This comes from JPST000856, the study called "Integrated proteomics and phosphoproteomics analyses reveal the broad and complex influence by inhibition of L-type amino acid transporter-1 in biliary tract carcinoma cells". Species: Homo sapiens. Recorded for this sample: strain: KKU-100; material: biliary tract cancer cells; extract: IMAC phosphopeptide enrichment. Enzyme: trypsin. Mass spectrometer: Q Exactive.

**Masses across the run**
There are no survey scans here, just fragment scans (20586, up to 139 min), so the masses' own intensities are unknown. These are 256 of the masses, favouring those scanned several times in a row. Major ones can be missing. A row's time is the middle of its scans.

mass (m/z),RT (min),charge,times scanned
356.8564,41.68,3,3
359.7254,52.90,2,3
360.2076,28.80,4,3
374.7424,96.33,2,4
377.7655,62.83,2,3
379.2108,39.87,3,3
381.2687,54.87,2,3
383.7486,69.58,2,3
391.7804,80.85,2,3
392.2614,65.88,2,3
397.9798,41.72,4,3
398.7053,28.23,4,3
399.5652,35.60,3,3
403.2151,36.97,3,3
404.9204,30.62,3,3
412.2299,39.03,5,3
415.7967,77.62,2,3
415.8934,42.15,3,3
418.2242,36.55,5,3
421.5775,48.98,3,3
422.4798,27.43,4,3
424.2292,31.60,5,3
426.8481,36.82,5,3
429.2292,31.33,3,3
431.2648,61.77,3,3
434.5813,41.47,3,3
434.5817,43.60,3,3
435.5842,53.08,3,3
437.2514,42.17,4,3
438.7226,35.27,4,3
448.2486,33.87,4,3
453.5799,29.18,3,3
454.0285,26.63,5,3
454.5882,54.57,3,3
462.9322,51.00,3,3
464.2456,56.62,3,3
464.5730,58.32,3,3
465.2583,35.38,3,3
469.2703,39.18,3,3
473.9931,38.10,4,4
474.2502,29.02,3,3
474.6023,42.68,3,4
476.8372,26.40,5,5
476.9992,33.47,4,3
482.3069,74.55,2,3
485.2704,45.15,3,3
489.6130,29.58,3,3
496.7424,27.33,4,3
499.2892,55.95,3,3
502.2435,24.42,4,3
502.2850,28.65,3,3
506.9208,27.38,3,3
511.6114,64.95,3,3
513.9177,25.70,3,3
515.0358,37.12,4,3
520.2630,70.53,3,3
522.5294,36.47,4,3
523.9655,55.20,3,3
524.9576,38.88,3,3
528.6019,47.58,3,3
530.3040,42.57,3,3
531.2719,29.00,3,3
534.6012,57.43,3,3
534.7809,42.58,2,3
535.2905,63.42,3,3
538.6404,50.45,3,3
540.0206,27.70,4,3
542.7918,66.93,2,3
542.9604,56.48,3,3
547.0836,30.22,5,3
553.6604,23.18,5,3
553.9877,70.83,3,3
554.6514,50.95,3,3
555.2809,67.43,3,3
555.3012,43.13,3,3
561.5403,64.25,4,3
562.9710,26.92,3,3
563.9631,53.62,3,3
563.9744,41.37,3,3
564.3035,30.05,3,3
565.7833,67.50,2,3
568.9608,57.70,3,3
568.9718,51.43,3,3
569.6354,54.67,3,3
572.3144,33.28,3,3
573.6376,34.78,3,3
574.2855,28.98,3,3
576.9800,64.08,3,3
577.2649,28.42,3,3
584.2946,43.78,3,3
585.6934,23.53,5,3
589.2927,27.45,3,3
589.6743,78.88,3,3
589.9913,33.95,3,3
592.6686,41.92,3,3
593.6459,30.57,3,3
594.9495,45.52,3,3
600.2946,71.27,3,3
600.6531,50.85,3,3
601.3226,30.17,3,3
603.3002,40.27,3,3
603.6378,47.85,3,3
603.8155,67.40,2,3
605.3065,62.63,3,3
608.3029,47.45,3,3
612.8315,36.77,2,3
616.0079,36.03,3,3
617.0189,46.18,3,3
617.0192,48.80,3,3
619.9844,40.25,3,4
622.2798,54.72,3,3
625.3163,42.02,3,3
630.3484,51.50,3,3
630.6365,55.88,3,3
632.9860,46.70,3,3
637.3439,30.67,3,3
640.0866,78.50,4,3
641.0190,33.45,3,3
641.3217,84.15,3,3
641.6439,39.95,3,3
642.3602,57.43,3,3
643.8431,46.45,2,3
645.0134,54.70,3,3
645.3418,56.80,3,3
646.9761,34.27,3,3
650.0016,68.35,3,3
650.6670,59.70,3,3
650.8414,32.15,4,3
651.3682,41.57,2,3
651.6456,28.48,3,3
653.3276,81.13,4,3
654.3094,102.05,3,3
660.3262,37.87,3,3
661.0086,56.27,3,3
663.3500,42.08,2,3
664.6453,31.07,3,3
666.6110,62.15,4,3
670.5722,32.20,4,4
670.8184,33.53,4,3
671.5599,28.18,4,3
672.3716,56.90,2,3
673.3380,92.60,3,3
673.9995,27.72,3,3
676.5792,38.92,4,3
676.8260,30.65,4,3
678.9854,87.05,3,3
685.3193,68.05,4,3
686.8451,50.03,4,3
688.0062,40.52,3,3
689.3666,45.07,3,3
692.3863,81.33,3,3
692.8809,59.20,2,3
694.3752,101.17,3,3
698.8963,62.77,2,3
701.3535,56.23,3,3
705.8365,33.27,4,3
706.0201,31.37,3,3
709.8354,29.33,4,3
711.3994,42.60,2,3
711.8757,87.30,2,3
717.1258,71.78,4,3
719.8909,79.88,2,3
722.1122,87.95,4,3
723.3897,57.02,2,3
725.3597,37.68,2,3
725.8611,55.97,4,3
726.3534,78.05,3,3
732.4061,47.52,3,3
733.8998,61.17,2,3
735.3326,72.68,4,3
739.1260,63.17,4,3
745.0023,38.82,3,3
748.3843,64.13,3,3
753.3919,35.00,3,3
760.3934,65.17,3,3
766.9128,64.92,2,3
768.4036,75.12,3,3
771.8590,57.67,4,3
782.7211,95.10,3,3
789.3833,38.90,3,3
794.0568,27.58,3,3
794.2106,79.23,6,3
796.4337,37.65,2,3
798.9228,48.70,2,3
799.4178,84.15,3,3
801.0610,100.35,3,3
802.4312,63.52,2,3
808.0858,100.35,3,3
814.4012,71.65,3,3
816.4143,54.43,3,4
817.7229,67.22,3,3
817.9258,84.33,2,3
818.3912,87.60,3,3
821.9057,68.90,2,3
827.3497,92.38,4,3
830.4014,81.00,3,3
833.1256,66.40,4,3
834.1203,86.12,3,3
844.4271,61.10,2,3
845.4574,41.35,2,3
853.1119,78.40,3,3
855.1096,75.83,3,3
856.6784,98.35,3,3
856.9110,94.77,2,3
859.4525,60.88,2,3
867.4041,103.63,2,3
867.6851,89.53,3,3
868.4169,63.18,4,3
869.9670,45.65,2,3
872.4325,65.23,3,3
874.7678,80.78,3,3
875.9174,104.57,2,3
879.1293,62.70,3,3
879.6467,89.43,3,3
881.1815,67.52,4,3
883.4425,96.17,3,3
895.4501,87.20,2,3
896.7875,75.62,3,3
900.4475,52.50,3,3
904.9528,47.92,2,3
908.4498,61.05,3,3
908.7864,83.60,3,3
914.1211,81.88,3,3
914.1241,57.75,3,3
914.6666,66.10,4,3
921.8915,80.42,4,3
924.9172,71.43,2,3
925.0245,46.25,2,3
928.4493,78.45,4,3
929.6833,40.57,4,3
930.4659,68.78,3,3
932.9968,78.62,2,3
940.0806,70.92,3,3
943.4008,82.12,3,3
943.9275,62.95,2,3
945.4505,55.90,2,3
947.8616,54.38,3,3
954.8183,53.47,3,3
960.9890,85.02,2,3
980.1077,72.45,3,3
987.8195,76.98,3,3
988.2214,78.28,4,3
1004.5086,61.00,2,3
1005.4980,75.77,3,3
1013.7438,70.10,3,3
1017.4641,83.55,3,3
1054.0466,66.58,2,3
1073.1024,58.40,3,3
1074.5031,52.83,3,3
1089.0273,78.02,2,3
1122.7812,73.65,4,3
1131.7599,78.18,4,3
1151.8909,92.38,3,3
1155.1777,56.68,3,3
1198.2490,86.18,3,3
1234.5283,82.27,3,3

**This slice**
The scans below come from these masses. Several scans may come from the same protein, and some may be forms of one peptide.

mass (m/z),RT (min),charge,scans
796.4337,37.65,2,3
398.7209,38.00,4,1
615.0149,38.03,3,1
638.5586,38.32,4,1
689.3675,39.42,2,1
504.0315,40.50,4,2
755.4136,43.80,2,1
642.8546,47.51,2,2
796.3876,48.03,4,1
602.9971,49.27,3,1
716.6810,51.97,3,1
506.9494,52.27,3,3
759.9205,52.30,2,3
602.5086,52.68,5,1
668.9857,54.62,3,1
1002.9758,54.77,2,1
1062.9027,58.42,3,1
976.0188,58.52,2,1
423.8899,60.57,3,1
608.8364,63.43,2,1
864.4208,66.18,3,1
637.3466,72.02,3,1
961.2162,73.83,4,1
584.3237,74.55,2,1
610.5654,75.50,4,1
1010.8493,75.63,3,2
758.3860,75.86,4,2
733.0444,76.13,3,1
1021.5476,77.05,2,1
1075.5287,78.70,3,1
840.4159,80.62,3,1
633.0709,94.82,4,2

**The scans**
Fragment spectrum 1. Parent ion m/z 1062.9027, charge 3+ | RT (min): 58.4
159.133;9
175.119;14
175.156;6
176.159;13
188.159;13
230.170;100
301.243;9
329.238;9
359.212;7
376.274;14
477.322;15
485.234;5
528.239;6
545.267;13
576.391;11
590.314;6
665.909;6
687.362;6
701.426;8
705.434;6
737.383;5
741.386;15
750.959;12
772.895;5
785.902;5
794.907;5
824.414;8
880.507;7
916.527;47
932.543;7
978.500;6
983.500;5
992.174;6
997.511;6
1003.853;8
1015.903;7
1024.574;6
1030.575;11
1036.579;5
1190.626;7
Likeliest peptide: [+229.1629]-ESK[+229.1629]EEETS[+79.9663]IDVAGK[+229.1629]PNEVTK[+229.1629]
Conf.: toss-up
Also possible: [+229.1629]-ESK[+229.1629]EEET[+79.9663]SIDVAGK[+229.1629]PNEVTK[+229.1629] (toss-up)
These differ only in where the modification sits.
Annotated peaks (first sequence):
376.274,y1
477.322,y2
576.391,y3
705.434,y4
916.527,y6
665.909,y8++
701.426,y9++
750.959,y10++
359.212,b1
932.543,b4
1190.626,b6
794.907,b10-H3PO4++
230.170,cleaved tag

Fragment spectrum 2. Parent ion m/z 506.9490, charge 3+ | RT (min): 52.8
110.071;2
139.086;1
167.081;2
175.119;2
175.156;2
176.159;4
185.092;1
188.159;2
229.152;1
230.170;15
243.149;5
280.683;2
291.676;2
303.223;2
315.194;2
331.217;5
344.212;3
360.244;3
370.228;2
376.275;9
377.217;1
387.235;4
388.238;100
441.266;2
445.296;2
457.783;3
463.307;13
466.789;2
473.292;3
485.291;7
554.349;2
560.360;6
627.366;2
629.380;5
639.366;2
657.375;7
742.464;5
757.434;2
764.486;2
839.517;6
Likeliest peptide: [+229.1629]-TGPPPIS[+79.9663]PSK[+229.1629]
Conf.: near certain
Also possible: none in contention
Annotated peaks:
376.275,y1
463.307,y2
560.360,y3
280.683,y3++
331.217,b1
388.238,b2
485.291,b3
445.296,y2-H2O
629.380,y4-H3PO4
315.194,y4-H3PO4++
742.464,y5-H3PO4
839.517,y6-H3PO4
370.228,b2-H2O
303.223,a1
360.244,a2
167.081,int. PS-H2O
185.092,int. PS
230.170,cleaved tag

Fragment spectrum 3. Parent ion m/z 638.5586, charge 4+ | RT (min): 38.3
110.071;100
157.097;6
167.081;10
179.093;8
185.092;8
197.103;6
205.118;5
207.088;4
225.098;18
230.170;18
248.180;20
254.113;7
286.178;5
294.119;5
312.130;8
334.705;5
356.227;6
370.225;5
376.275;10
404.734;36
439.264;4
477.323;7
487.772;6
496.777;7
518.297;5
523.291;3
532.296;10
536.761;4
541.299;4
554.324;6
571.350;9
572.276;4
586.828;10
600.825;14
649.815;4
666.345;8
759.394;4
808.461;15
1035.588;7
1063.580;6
Likeliest peptide: [+229.1629]-RGQPAS[+79.9663]PSAHMVSHSHSPSVVS
Conf.: very likely
Also possible: none in contention
Annotated peaks:
205.118,y2
571.350,b3
286.178,b3++
334.705,b4++
370.225,b5++
649.815,b10++
554.324,b3-NH3
808.461,b6-H3PO4
404.734,b6-H3PO4++
496.777,b8-H3PO4++
536.761,b8-H2O++
1063.580,b9-H3PO4
532.296,b9-H3PO4++
572.276,b9-H2O++
600.825,b10-H3PO4++
666.345,b11-H3PO4++
759.394,b13-H3PO4++
157.097,int. PS-CO
167.081,int. PS-H2O
185.092,int. PS
197.103,int. SH-CO
207.088,int. SH-H2O
225.098,int. SH
294.119,int. SHS-H2O
312.130,int. SHS
110.071,immonium H
230.170,cleaved tag

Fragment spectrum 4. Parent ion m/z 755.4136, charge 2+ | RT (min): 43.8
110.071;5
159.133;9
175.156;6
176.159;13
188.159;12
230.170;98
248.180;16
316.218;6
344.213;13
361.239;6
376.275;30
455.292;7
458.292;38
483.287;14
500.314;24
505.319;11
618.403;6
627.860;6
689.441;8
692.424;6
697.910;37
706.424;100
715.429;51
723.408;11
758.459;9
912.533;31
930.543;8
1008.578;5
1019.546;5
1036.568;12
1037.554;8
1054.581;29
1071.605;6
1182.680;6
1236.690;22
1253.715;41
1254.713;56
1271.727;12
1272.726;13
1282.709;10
Likeliest peptide: [+229.1629]-NRPGS[+79.9663]ALEK[+229.1629]
Conf.: near certain
Also possible: none in contention
Annotated peaks:
376.275,y1
505.319,y2
618.403,y3
689.441,y4
344.213,b1
500.314,b2
758.459,y5-H3PO4
912.533,y7-H3PO4
483.287,b2-NH3
723.408,b5-H3PO4
1036.568,b8-H3PO4
316.218,a1
706.424,precursor-H3PO4++
230.170,cleaved tag

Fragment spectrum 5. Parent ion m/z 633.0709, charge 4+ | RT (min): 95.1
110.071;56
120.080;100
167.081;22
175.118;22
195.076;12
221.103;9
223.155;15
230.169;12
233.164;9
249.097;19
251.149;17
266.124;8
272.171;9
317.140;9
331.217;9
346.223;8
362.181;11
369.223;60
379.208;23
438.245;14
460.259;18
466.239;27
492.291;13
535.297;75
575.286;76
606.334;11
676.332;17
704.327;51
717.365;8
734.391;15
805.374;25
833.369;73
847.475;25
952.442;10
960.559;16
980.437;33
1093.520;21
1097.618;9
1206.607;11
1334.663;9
Likeliest peptide: [+229.1629]-TEDEEFLIQHLLQAPS[+79.9663]PPR
Conf.: near certain
Also possible: none in contention
Annotated peaks:
175.118,y1
272.171,y2
369.223,y3
317.140,y5++
331.217,b1
460.259,b2
575.286,b3
704.327,b4
833.369,b5
980.437,b6
1093.520,b7
1206.607,b8
1334.663,b9
438.245,y4-H3PO4
535.297,y5-H3PO4
606.334,y6-H3PO4
734.391,y7-H3PO4
847.475,y8-H3PO4
960.559,y9-H3PO4
1097.618,y10-H3PO4
676.332,a4
805.374,a5
952.442,a6
223.155,int. HL-CO
251.149,int. HL
266.124,int. QH
379.208,int. IQH
492.291,int. LIQH
110.071,immonium H
120.080,immonium F
230.169,cleaved tag

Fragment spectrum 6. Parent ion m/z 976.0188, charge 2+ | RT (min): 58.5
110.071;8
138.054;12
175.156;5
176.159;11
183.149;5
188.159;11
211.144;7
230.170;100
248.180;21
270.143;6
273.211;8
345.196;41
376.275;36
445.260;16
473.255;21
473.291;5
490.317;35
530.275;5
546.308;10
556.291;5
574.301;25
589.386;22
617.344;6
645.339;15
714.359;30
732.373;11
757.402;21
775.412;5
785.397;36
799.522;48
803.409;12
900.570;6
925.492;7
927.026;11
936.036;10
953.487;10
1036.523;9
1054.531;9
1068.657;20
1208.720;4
Likeliest peptide: [+229.1629]-DQTAS[+79.9663]APATPLVNK[+229.1629]
Conf.: very likely
Also possible: [+229.1629]-DQTASAPAT[+79.9663]PLVNK[+229.1629] (long shot)
These differ only in where the modification sits.
Annotated peaks (first sequence):
376.275,y1
490.317,y2
589.386,y3
799.522,y5
900.570,y6
1068.657,y8
345.196,b1
473.255,b2
574.301,b3
645.339,b4
473.291,y2-NH3
1208.720,y10-H3PO4
556.291,b3-H2O
714.359,b5-H3PO4
785.397,b6-H3PO4
953.487,b8-H3PO4
1054.531,b9-H3PO4
445.260,a2
546.308,a3
617.344,a4
927.026,precursor-H3PO4++
183.149,int. PL-CO
211.144,int. PL
270.143,int. PAT
230.170,cleaved tag

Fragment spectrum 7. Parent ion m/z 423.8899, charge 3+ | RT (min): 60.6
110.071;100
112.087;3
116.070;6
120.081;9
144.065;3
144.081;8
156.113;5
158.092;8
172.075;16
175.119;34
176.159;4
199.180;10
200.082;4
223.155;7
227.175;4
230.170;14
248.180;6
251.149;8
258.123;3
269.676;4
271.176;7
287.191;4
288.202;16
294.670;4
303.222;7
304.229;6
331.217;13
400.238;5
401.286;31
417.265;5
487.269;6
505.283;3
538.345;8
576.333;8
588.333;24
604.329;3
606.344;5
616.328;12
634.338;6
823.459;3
Likeliest peptide: [+229.1629]-TS[+79.9663]SFHLLR
Conf.: likely
Also possible: [+229.1629]-TSS[+79.9663]FHLLR (long shot)
These differ only in where the modification sits.
Annotated peaks (first sequence):
175.119,y1
288.202,y2
401.286,y3
538.345,y4
269.676,y4++
331.217,b1
158.092,y1-NH3
271.176,y2-NH3
400.238,b2-H3PO4
487.269,b3-H3PO4
634.338,b4-H3PO4
303.222,a1
199.180,int. LL-CO
223.155,int. HL-CO
227.175,int. LL
251.149,int. HL
110.071,immonium H
112.087,immonium R-NH3
120.081,immonium F
230.170,cleaved tag

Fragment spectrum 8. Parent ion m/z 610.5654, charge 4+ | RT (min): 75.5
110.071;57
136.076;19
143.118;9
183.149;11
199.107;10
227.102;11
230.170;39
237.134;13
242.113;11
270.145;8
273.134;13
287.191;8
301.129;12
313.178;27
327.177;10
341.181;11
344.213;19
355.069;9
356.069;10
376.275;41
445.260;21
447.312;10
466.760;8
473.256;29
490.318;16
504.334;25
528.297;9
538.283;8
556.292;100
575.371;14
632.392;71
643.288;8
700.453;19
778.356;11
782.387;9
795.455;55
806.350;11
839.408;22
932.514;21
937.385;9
Likeliest peptide: [+229.1629]-GGET[+79.9663]PEGLATSVVHYGAGAK[+229.1629]
Conf.: near certain
Also possible: none in contention
Annotated peaks:
376.275,y1
447.312,y2
504.334,y3
575.371,y4
632.392,y5
795.455,y6
932.514,y7
466.760,y7++
287.191,b1
344.213,b2
473.256,b3
937.385,b7
556.292,b4-H3PO4
782.387,b6-H3PO4
839.408,b7-H3PO4
445.260,a3
199.107,int. PE-CO
227.102,int. PE
237.134,int. VH
273.134,int. HY-CO
301.129,int. HY
110.071,immonium H
136.076,immonium Y
230.170,cleaved tag

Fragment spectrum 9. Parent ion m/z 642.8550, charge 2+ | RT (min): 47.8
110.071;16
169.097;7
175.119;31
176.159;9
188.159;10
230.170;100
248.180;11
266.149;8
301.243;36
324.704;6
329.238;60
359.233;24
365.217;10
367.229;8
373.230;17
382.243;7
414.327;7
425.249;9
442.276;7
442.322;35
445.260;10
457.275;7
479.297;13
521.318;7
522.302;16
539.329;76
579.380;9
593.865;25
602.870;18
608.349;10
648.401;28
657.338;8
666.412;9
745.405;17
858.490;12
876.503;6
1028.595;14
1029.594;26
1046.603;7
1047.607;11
Likeliest peptide: [+229.1629]-VLHS[+79.9663]PPAVR
Conf.: near certain
Also possible: none in contention
Annotated peaks:
175.119,y1
442.276,y4
539.329,y5
329.238,b1
442.322,b2
579.380,b3
425.249,y4-NH3
522.302,y5-NH3
608.349,y6-H3PO4
745.405,y7-H3PO4
858.490,y8-H3PO4
648.401,b4-H3PO4
324.704,b4-H3PO4++
373.230,b5-H3PO4++
457.275,b7-H3PO4++
301.243,a1
414.327,a2
593.865,precursor-H3PO4++
169.097,int. PA
266.149,int. PPA
365.217,int. PPAV
110.071,immonium H
230.170,cleaved tag

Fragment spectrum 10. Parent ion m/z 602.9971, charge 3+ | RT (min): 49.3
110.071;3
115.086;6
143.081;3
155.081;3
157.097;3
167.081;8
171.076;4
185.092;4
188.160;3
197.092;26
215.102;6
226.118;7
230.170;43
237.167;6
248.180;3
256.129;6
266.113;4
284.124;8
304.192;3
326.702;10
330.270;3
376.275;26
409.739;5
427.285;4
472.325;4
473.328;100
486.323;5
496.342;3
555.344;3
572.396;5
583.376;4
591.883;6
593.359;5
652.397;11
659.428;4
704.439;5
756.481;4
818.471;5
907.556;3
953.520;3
Likeliest peptide: [+42.0106]-ATSPQK[+229.1629]S[+79.9663]PSVPK[+229.1629]
Conf.: near certain
Also possible: none in contention
Annotated peaks:
376.275,y1
473.328,y2
237.167,y2++
572.396,y3
659.428,y4
756.481,y5
215.102,b2
591.883,y7-H3PO4++
704.439,y9-H3PO4++
197.092,b2-H2O
284.124,b3-H2O
953.520,b7-H3PO4
157.097,int. SP-CO
167.081,int. SP-H2O
185.092,int. SP
226.118,int. PQ
486.323,int. QK[+229.1629]
583.376,int. PQK[+229.1629]
230.170,cleaved tag

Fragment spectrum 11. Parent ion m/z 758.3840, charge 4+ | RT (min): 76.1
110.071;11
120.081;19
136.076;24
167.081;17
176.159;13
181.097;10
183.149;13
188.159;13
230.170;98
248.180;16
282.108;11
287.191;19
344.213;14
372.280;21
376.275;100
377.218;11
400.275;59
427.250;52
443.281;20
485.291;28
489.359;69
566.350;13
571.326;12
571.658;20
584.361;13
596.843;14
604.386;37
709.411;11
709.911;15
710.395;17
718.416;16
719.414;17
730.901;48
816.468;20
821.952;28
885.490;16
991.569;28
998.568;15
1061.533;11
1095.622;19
Likeliest peptide: [+229.1629]-GLPSTSSK[+229.1629]EDVT[+79.9663]PPLS[+79.9663]PDDLK[+229.1629]
Conf.: likely
Also possible: none in contention
Annotated peaks:
376.275,y1
489.359,y2
604.386,y3
719.414,y4
816.468,y5
287.191,b1
400.275,b2
584.361,b4
730.901,b10++
885.490,y6-H3PO4
998.568,y7-H3PO4
1095.622,y8-H3PO4
596.843,y9-H3PO4++
566.350,b4-H2O
821.952,b12-H3PO4++
372.280,a2
230.170,cleaved tag

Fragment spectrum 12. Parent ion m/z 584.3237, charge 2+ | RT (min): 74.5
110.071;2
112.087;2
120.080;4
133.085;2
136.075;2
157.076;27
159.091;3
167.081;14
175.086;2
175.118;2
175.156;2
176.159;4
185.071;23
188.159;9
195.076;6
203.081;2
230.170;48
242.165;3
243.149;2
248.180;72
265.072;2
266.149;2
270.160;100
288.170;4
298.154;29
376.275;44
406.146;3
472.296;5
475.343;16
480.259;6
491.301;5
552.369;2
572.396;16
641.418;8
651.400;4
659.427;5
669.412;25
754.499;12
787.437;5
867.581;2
Likeliest peptide: not identified

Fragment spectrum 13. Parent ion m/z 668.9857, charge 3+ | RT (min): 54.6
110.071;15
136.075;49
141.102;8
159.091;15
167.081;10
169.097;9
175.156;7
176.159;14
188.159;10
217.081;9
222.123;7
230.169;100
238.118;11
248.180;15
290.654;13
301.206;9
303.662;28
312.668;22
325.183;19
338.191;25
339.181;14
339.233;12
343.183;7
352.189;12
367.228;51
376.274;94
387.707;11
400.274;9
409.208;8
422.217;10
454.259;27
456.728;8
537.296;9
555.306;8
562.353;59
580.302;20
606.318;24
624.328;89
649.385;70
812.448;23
Likeliest peptide: [+229.1629]-HSTS[+79.9663]PASSEYSWK[+229.1629]
Conf.: near certain
Also possible: none in contention
Annotated peaks:
376.274,y1
562.353,y2
649.385,y3
812.448,y4
367.228,b1
454.259,b2
555.306,b3
537.296,b3-H2O
624.328,b4-H3PO4
312.668,b4-H3PO4++
339.233,a1
141.102,int. PA-CO
169.097,int. PA
217.081,int. SE
110.071,immonium H
136.075,immonium Y
159.091,immonium W
230.169,cleaved tag

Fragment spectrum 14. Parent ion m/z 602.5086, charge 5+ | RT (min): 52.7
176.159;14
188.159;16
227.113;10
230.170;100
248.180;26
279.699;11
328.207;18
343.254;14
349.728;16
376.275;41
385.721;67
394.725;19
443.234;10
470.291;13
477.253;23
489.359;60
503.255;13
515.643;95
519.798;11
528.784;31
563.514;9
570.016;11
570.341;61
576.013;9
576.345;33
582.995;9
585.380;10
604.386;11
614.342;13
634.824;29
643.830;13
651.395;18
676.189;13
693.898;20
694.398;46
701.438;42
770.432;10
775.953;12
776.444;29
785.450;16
Likeliest peptide: [+229.1629]-RTVS[+79.9663]DNSLS[+79.9663]NSRGEGK[+229.1629]PDLK[+229.1629] as its M+1 isotope
Conf.: long shot
Also possible: [+229.1629]-RTVS[+79.9663]DNSLSNS[+79.9663]RGEGK[+229.1629]PDLK[+229.1629] as its M+1 isotope (long shot); [+229.1629]-RTVS[+79.9663]DNS[+79.9663]LSNSRGEGK[+229.1629]PDLK[+229.1629] as its M+1 isotope (long shot)
These differ only in where the modification sits.
Annotated peaks (first sequence):
376.275,y1
489.359,y2
604.386,y3
701.438,y4
651.395,y8++
515.643,y10+++
470.291,b2-NH3
328.207,b4-H3PO4++
770.432,b5-H3PO4
385.721,b5-H3PO4++
570.341,int. K[+229.1629]PD
230.170,cleaved tag

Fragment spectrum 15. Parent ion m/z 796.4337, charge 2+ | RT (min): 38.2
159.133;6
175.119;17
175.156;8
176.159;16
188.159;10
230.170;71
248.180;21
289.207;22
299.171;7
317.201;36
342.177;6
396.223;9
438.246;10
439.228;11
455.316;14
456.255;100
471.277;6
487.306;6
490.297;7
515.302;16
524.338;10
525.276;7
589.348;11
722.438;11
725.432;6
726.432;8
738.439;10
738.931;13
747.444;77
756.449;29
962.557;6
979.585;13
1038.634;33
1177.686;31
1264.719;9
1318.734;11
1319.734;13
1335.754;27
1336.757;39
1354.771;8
Likeliest peptide: [+229.1629]-SPTPK[+229.1629]S[+79.9663]PPSR
Conf.: near certain
Also possible: none in contention
Annotated peaks:
175.119,y1
456.255,y4
317.201,b1
515.302,b3
342.177,y3-NH3
438.246,y4-H2O
439.228,y4-NH3
525.276,y5-H3PO4
979.585,y7-H3PO4
490.297,y7-H3PO4++
1177.686,y9-H3PO4
589.348,y9-H3PO4++
1038.634,b6-H3PO4
289.207,a1
487.306,a3
747.444,precursor-H3PO4++
455.316,int. PK[+229.1629]
230.170,cleaved tag

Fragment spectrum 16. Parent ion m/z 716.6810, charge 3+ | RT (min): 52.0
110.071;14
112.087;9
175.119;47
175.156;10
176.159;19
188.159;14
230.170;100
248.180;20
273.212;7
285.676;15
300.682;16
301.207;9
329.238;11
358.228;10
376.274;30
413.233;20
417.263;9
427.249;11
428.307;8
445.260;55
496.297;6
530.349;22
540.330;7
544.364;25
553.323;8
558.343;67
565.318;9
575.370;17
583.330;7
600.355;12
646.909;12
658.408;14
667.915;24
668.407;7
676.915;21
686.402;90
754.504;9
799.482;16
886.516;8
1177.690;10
Likeliest peptide: [+229.1629]-AGSLQLSSM[+15.9949]SAGN[+0.9840]S[+79.9663]SLRR
Conf.: likely
Also possible: [+229.1629]-AGSLQLSSM[+15.9949]SAGNSS[+79.9663]LRR as its M+1 isotope (long shot)
Annotated peaks (first sequence):
175.119,y1
301.207,b1
358.228,b2
445.260,b3
558.343,b4
686.402,b5
799.482,b6
886.516,b7
600.355,y5-H3PO4
300.682,y5-H3PO4++
427.249,b3-H2O
540.330,b4-H2O
273.212,a1
417.263,a3
530.349,a4
658.408,a5
112.087,immonium R-NH3
230.170,cleaved tag

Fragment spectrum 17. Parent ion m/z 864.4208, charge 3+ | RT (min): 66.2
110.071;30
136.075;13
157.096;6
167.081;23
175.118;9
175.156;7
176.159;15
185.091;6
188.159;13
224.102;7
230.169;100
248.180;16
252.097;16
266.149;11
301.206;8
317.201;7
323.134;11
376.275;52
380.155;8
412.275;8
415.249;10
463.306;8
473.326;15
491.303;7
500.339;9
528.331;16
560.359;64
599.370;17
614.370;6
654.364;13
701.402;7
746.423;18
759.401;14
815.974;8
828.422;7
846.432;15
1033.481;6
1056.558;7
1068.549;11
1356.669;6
Likeliest peptide: [+229.1629]-ANLAC[+57.0215]SPLGGGEPS[+79.9663]PGAGEPSK[+229.1629]
Conf.: near certain
Also possible: none in contention
Annotated peaks:
376.275,y1
463.306,y2
560.359,y3
746.423,y5
301.206,b1
415.249,b2
528.331,b3
599.370,b4
759.401,b5
846.432,b6
1056.558,b8
1356.669,b12
828.422,b6-H2O
500.339,a3
230.169,cleaved tag

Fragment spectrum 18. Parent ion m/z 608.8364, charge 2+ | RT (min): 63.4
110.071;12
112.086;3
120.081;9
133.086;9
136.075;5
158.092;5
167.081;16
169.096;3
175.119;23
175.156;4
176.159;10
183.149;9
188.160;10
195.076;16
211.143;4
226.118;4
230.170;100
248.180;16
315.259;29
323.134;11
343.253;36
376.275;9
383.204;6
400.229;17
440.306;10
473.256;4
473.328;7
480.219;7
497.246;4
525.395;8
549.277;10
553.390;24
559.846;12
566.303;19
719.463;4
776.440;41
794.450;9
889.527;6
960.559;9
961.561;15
Likeliest peptide: [+229.1629]-LPIPS[+79.9663]PQR
Conf.: near certain
Also possible: none in contention
Annotated peaks:
175.119,y1
400.229,y3
343.253,b1
440.306,b2
553.390,b3
158.092,y1-NH3
383.204,y3-NH3
566.303,y5-H3PO4
776.440,y7-H3PO4
719.463,b5-H3PO4
315.259,a1
525.395,a3
559.846,precursor-H3PO4++
183.149,int. PI-CO
211.143,int. PI
226.118,int. PQ
112.086,immonium R-NH3
230.170,cleaved tag

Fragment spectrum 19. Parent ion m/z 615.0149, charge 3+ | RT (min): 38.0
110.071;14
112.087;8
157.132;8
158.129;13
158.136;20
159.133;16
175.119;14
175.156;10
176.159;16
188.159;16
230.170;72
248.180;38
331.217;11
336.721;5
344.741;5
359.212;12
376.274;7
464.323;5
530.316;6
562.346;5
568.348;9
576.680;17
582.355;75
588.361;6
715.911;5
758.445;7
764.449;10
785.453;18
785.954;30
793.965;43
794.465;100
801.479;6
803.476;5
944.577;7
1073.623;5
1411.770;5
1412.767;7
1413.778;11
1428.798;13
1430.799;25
Likeliest peptide: [+229.1629]-EK[+229.1629]VEEK[+229.1629]AS[+79.9663]R
Conf.: near certain
Also possible: none in contention
Annotated peaks:
175.119,y1
359.212,b1
944.577,b4
1073.623,b5
336.721,y4-H3PO4++
801.479,y5-H3PO4
331.217,a1
582.355,precursor-H3PO4+++
112.087,immonium R-NH3
230.170,cleaved tag

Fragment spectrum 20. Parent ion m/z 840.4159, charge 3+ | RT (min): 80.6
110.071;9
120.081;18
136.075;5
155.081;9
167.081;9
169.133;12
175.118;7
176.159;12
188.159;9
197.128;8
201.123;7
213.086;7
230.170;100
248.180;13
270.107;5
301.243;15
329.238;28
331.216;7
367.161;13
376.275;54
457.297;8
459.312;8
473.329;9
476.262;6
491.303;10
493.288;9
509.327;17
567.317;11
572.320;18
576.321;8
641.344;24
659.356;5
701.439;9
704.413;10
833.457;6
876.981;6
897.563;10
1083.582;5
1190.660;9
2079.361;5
Likeliest peptide: [+229.1629]-VQDS[+79.9663]PGRLS[+79.9663]PFIENVDK[+229.1629]
Conf.: near certain
Also possible: none in contention
Annotated peaks:
376.275,y1
491.303,y2
704.413,y4
833.457,y5
1190.660,y8
329.238,b1
457.297,b2
572.320,b3
641.344,b4-H3PO4
476.262,b7-H3PO4++
301.243,a1
120.081,immonium F
230.170,cleaved tag

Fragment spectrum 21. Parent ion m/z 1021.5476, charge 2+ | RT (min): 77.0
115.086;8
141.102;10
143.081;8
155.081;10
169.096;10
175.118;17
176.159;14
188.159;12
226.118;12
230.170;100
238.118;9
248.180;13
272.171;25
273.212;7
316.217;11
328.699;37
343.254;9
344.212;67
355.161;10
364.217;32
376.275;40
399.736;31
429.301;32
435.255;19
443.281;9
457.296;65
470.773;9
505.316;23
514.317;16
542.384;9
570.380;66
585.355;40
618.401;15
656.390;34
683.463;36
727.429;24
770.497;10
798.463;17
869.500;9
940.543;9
Likeliest peptide: [+229.1629]-NLLLST[+79.9663]SEEQIEK[+229.1629]
Conf.: likely
Also possible: [+229.1629]-NLLLSTS[+79.9663]EEQIEK[+229.1629] (long shot)
These differ only in where the modification sits.
Annotated peaks (first sequence):
376.275,y1
505.316,y2
618.401,y3
344.212,b1
457.296,b2
570.380,b3
683.463,b4
770.497,b5
316.217,a1
429.301,a2
542.384,a3
230.170,cleaved tag

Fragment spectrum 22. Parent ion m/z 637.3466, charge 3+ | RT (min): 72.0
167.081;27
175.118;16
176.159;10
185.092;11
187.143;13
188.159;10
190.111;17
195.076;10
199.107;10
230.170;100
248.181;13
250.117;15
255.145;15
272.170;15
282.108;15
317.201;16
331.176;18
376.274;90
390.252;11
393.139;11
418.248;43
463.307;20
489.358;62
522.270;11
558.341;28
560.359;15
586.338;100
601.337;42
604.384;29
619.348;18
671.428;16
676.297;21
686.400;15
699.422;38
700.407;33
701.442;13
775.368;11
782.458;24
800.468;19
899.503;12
Likeliest peptide: [+229.1629]-STPAITLES[+79.9663]PDIK[+229.1629]
Conf.: near certain
Also possible: none in contention
Annotated peaks:
376.274,y1
489.358,y2
604.384,y3
701.442,y4
317.201,b1
418.248,b2
586.338,b4
699.422,b5
800.468,b6
899.503,y6-H3PO4
782.458,b6-H2O
390.252,a2
558.341,a4
671.428,a5
199.107,int. TP
230.170,cleaved tag

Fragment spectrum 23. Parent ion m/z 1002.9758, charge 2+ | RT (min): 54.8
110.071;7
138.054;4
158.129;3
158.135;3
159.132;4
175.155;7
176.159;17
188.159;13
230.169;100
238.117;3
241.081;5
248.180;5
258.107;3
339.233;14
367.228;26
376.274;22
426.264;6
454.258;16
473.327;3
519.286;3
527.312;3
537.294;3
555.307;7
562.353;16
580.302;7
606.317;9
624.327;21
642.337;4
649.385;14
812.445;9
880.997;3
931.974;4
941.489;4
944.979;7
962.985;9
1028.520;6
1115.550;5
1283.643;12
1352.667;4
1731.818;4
The same neutral mass as scan 13, at another charge and at about the same time. The peaks in common include scan 13's b1, b2, b3, y1, y2, y3 and y4.
Likeliest peptide: [+229.1629]-HSTS[+79.9663]PASSEYSWK[+229.1629]
Conf.: near certain
Also possible: none in contention
Annotated peaks:
376.274,y1
562.353,y2
649.385,y3
812.445,y4
941.489,y5
1028.520,y6
1115.550,y7
1283.643,y9
367.228,b1
454.258,b2
555.307,b3
1352.667,y10-H3PO4
537.294,b3-H2O
624.327,b4-H3PO4
339.233,a1
426.264,a2
527.312,a3
110.071,immonium H
230.169,cleaved tag

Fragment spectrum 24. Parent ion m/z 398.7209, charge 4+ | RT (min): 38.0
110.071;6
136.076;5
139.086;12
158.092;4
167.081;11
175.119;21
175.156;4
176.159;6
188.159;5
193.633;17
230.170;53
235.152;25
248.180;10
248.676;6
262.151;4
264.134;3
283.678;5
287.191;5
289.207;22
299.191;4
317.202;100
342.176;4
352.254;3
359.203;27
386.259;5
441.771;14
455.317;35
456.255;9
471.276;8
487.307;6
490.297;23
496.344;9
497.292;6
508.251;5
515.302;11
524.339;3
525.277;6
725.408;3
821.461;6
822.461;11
Same neutral mass as scan 15, at another charge and at about the same time. The peaks in common include that scan's b1, b3, y1 and y4.
Likeliest peptide: [+229.1629]-SPTPK[+229.1629]S[+79.9663]PPSR
Conf.: near certain
Also possible: none in contention
Annotated peaks:
175.119,y1
262.151,y2
359.203,y3
456.255,y4
317.202,b1
515.302,b3
158.092,y1-NH3
342.176,y3-NH3
525.277,y5-H3PO4
441.771,y6-H3PO4++
490.297,y7-H3PO4++
497.292,b3-H2O
289.207,a1
386.259,a2
487.307,a3
455.317,int. PK[+229.1629]
230.170,cleaved tag

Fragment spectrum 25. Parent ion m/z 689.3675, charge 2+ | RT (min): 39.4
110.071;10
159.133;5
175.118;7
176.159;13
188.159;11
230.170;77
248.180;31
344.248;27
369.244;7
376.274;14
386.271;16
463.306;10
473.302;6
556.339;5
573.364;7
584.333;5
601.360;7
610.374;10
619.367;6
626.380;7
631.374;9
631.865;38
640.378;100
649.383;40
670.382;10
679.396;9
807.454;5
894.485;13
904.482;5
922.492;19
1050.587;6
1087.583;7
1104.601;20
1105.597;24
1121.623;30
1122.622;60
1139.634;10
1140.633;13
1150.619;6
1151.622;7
Likeliest peptide: [+229.1629]-RSQS[+79.9663]FSK[+229.1629]
Conf.: near certain
Also possible: none in contention
Annotated peaks:
376.274,y1
463.306,y2
610.374,y3
386.271,b1
473.302,b2
601.360,b3
679.396,y4-H3PO4
807.454,y5-H3PO4
894.485,y6-H3PO4
584.333,b3-NH3
670.382,b4-H3PO4
904.482,b6-H3PO4
573.364,a3
640.378,precursor-H3PO4++
230.170,cleaved tag

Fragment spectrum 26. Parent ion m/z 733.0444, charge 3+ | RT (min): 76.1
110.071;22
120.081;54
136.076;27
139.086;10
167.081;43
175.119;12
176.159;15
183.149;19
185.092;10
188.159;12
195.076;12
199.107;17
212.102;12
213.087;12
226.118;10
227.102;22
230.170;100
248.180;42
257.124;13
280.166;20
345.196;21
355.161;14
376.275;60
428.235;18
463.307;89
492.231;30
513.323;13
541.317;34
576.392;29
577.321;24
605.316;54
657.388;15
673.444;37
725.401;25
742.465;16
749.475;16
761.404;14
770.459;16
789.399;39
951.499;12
Likeliest peptide: [+229.1629]-DM[+15.9949]LPSPEQTLS[+79.9663]PLSK[+229.1629]
Conf.: very likely
Also possible: none in contention
Annotated peaks:
376.275,y1
463.307,y2
576.392,y3
673.444,y4
345.196,b1
492.231,b2
605.316,b3
789.399,b5
742.465,y5-H3PO4
428.235,b2-CH4SO
541.317,b3-CH4SO
725.401,b5-CH4SO
951.499,b7-CH4SO
577.321,a3
761.404,a5
355.161,int. PEQ
230.170,cleaved tag

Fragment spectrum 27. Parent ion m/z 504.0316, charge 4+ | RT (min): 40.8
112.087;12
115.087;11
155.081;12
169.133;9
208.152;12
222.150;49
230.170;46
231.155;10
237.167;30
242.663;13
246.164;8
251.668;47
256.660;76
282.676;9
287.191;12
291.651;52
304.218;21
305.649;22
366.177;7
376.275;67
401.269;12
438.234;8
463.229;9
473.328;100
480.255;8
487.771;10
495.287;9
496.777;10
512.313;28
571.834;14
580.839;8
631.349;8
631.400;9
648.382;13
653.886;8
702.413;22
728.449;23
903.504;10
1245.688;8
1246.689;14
Likeliest peptide: [+229.1629]-GRS[+79.9663]PPERPVPGTPK[+229.1629]
Conf.: near certain
Also possible: none in contention
Annotated peaks:
376.275,y1
473.328,y2
237.167,y2++
631.400,y4
728.449,y5
653.886,y10++
702.413,y11++
287.191,b1
222.150,b2++
305.649,b3++
512.313,b3-H3PO4
256.660,b3-H3PO4++
155.081,int. PG
480.255,int. PPER
112.087,immonium R-NH3
230.170,cleaved tag

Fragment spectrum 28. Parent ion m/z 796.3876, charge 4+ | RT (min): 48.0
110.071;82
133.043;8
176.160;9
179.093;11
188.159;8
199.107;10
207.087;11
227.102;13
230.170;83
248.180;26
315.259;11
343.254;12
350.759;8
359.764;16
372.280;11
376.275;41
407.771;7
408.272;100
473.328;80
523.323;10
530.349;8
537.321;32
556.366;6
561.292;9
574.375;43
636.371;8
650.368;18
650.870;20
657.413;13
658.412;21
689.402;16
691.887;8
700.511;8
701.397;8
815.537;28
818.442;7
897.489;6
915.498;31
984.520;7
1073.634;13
Likeliest peptide: [+229.1629]-IK[+229.1629]N[+0.9840]GS[+79.9663]NPETTTSGGC[+57.0215]HSPEDTPK[+229.1629]
Conf.: very likely
Also possible: none in contention
Annotated peaks:
376.275,y1
473.328,y2
574.375,y3
689.402,y4
818.442,y5
915.498,y6
343.254,b1
700.511,b2
350.759,b2++
815.537,b3
408.272,b3++
556.366,y3-H2O
897.489,y6-H2O
984.520,y7-H2O
561.292,y8-H2O++
691.887,b9-H3PO4++
315.259,a1
199.107,int. TP
227.102,int. PE
110.071,immonium H
133.043,immonium C(cam)
230.170,cleaved tag

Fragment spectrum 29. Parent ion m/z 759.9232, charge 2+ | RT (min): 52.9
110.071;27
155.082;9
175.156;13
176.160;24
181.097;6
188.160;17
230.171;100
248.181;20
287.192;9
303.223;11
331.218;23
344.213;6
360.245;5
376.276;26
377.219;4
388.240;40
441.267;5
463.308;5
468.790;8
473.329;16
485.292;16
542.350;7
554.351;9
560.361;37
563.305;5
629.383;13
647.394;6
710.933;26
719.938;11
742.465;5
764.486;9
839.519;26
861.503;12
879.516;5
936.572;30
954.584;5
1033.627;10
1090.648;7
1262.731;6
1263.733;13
Same neutral mass as scan 2, in a different charge state and at about the same time. The peaks in common include scan 2's b1, b2, b3, y1, y2 and y3.
Likeliest peptide: [+229.1629]-TGPPPIS[+79.9663]PSK[+229.1629]
Conf.: near certain
Also possible: none in contention
Annotated peaks:
376.276,y1
463.308,y2
560.361,y3
331.218,b1
388.240,b2
485.292,b3
542.350,y3-H2O
629.383,y4-H3PO4
742.465,y5-H3PO4
839.519,y6-H3PO4
936.572,y7-H3PO4
468.790,y7-H3PO4++
1033.627,y8-H3PO4
1090.648,y9-H3PO4
861.503,b7-H3PO4
303.223,a1
360.245,a2
710.933,precursor-H3PO4++
155.082,int. GP
230.171,cleaved tag

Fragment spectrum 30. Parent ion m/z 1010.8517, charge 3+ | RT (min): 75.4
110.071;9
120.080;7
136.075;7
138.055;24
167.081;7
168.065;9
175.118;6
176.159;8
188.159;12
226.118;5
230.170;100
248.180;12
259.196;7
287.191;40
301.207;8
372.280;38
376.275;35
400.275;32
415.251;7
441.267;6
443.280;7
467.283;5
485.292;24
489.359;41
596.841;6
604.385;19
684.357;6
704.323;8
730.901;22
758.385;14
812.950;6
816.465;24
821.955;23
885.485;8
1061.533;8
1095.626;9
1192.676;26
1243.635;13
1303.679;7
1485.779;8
Likeliest peptide: [+229.1629]-GLPSTSSK[+229.1629]EDVT[+79.9663]PPLS[+79.9663]PDDLK[+229.1629]
Conf.: very likely
Also possible: none in contention
Annotated peaks:
376.275,y1
489.359,y2
604.385,y3
816.465,y5
287.191,b1
400.275,b2
730.901,b10++
885.485,y6-H3PO4
1095.626,y8-H3PO4
1192.676,y9-H3PO4
596.841,y9-H3PO4++
821.955,b12-H3PO4++
259.196,a1
372.280,a2
230.170,cleaved tag

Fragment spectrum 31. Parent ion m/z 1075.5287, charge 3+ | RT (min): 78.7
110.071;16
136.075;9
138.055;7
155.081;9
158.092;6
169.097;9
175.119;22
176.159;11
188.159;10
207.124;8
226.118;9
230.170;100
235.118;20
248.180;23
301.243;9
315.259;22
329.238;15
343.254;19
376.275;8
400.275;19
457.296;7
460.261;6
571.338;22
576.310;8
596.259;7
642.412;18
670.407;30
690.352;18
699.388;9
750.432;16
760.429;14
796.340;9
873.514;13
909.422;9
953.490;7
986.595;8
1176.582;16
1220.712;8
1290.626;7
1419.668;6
Likeliest peptide: [+229.1629]-IGPPSS[+79.9663]PSATDK[+229.1629]EENPAVLAENC[+57.0215]FR
Conf.: toss-up
Also possible: [+229.1629]-IGPPS[+79.9663]SPSATDK[+229.1629]EENPAVLAENC[+57.0215]FR (long shot); [+229.1629]-IGPPSSPS[+79.9663]ATDK[+229.1629]EENPAVLAENC[+57.0215]FR (long shot)
These differ only in where the modification sits.
Annotated peaks (first sequence):
175.119,y1
596.259,y4
796.340,y6
909.422,y7
1176.582,y10
1290.626,y11
1419.668,y12
953.490,y14++
343.254,b1
400.275,b2
158.092,y1-NH3
750.432,b6-H3PO4
315.259,a1
230.170,cleaved tag

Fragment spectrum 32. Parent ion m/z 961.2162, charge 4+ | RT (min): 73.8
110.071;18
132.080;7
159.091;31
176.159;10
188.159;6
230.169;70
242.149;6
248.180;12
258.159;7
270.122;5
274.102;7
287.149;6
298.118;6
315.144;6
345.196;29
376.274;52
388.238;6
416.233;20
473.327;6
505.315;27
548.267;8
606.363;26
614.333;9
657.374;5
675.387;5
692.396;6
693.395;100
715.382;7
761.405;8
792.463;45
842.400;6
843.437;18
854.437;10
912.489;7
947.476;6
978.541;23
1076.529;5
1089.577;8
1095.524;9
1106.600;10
Likeliest peptide: [+229.1629]-DAPTTQHDK[+229.1629]S[+79.9663]GEWQETSGEIQWVSTEK[+229.1629]
Conf.: near certain
Also possible: none in contention
Annotated peaks:
376.274,y1
505.315,y2
606.363,y3
693.395,y4
792.463,y5
978.541,y6
1106.600,y7
345.196,b1
416.233,b2
614.333,b4
715.382,b5
843.437,b6
1095.524,b8
548.267,b8++
675.387,y4-H2O
1089.577,y7-NH3
761.405,b10-H3PO4++
854.437,b12-H3PO4++
947.476,b13-H3PO4++
388.238,a2
242.149,int. IQ
274.102,int. SGE
287.149,int. WQ-CO
315.144,int. WQ
110.071,immonium H
159.091,immonium W
230.169,cleaved tag

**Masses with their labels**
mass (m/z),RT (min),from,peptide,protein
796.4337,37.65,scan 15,[+229.1629]-SPTPK[+229.1629]S[+79.9663]PPSR,PARVA
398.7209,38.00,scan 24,[+229.1629]-SPTPK[+229.1629]S[+79.9663]PPSR,PARVA
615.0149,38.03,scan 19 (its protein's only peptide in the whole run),[+229.1629]-EK[+229.1629]VEEK[+229.1629]AS[+79.9663]R,PTMS (rests on one peptide)
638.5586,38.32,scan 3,[+229.1629]-RGQPAS[+79.9663]PSAHMVSHSHSPSVVS,VGLL4
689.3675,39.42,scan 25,[+229.1629]-RSQS[+79.9663]FSK[+229.1629],COBLL1
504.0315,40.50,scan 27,[+229.1629]-GRS[+79.9663]PPERPVPGTPK[+229.1629],MTCL1
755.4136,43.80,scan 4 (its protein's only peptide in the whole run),[+229.1629]-NRPGS[+79.9663]ALEK[+229.1629],UQCRC1 (rests on one peptide)
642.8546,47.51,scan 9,[+229.1629]-VLHS[+79.9663]PPAVR,MTCL1
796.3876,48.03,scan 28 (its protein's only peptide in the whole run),[+229.1629]-IK[+229.1629]N[+0.9840]GS[+79.9663]NPETTTSGGC[+57.0215]HSPEDTPK[+229.1629],GOLGA2 (rests on one peptide)
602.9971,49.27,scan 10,[+42.0106]-ATSPQK[+229.1629]S[+79.9663]PSVPK[+229.1629],PARVA
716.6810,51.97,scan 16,[+229.1629]-AGSLQLSSM[+15.9949]SAGN[+0.9840]S[+79.9663]SLRR (modification uncertain),COBLL1
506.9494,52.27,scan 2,[+229.1629]-TGPPPIS[+79.9663]PSK[+229.1629],VGLL4
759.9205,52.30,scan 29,[+229.1629]-TGPPPIS[+79.9663]PSK[+229.1629],VGLL4
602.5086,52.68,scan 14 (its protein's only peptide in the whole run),[+229.1629]-RTVS[+79.9663]DNSLS[+79.9663]NSRGEGK[+229.1629]PDLK[+229.1629] as its M+1 isotope (only a guess),"FNBP1, if the peptide is right (rests on one peptide)"
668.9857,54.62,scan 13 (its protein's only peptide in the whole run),[+229.1629]-HSTS[+79.9663]PASSEYSWK[+229.1629],TTC14 (rests on one peptide)
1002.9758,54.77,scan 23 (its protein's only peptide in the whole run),[+229.1629]-HSTS[+79.9663]PASSEYSWK[+229.1629],TTC14 (rests on one peptide)
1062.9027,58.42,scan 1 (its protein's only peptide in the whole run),[+229.1629]-ESK[+229.1629]EEETS[+79.9663]IDVAGK[+229.1629]PNEVTK[+229.1629] (site uncertain),SLC16A1 (rests on one peptide)
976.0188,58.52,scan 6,[+229.1629]-DQTAS[+79.9663]APATPLVNK[+229.1629] (site uncertain),COBLL1
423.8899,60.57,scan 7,[+229.1629]-TS[+79.9663]SFHLLR (site uncertain),PRR12
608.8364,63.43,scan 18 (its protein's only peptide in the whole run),[+229.1629]-LPIPS[+79.9663]PQR,HIRA (rests on one peptide)
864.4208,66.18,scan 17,[+229.1629]-ANLAC[+57.0215]SPLGGGEPS[+79.9663]PGAGEPSK[+229.1629],PRR12
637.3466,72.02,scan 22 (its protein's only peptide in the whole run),[+229.1629]-STPAITLES[+79.9663]PDIK[+229.1629],CYB5R3 (rests on one peptide)
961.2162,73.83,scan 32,[+229.1629]-DAPTTQHDK[+229.1629]S[+79.9663]GEWQETSGEIQWVSTEK[+229.1629],WAPL
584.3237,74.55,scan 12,unlabelled,-
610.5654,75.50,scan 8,[+229.1629]-GGET[+79.9663]PEGLATSVVHYGAGAK[+229.1629],PRR12
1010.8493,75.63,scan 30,[+229.1629]-GLPSTSSK[+229.1629]EDVT[+79.9663]PPLS[+79.9663]PDDLK[+229.1629],MTCL1
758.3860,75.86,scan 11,[+229.1629]-GLPSTSSK[+229.1629]EDVT[+79.9663]PPLS[+79.9663]PDDLK[+229.1629] (uncertain),"MTCL1, if the peptide is right"
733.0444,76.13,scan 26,[+229.1629]-DM[+15.9949]LPSPEQTLS[+79.9663]PLSK[+229.1629],COBLL1
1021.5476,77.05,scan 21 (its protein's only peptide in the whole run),[+229.1629]-NLLLST[+79.9663]SEEQIEK[+229.1629] (site uncertain),IFNAR1 (rests on one peptide)
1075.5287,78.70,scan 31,[+229.1629]-IGPPSS[+79.9663]PSATDK[+229.1629]EENPAVLAENC[+57.0215]FR (site uncertain),EFR3A
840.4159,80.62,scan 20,[+229.1629]-VQDS[+79.9663]PGRLS[+79.9663]PFIENVDK[+229.1629],CRYBG3
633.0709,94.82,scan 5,[+229.1629]-TEDEEFLIQHLLQAPS[+79.9663]PPR,PRR12

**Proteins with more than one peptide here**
- Scans 2, 3 and 29: 2 peptides of Transcription cofactor vestigial-like protein 4 (VGLL4, Q14135). These scans cover residues 46-55 and 269-290 of its 290 residues.
- Scans 5, 7, 8 and 17: 4 peptides of Proline-rich protein 12 (PRR12, Q9ULL5). These scans cover residues 327-348, 636-654, 735-754 and 1075-1082 of its 2036 residues.
- Scans 6, 16, 25 and 26: 4 peptides of Cordon-bleu protein-like 1 (COBLL1, Q53SF7). These scans cover residues 252-265, 342-359, 907-921 and 995-1001 of its 1128 residues.
- Scans 9, 27 and 30: 3 peptides of Microtubule cross-linking factor 1 (MTCL1, Q9Y4B5). These scans cover residues 304-317, 1406-1426 and 1511-1519 of its 1905 residues. Scan 11 may belong here too.
- Scans 10, 15 and 24: 2 peptides of Alpha-parvin (PARVA, Q9NVD7). These scans cover residues 2-23 of its 372 residues.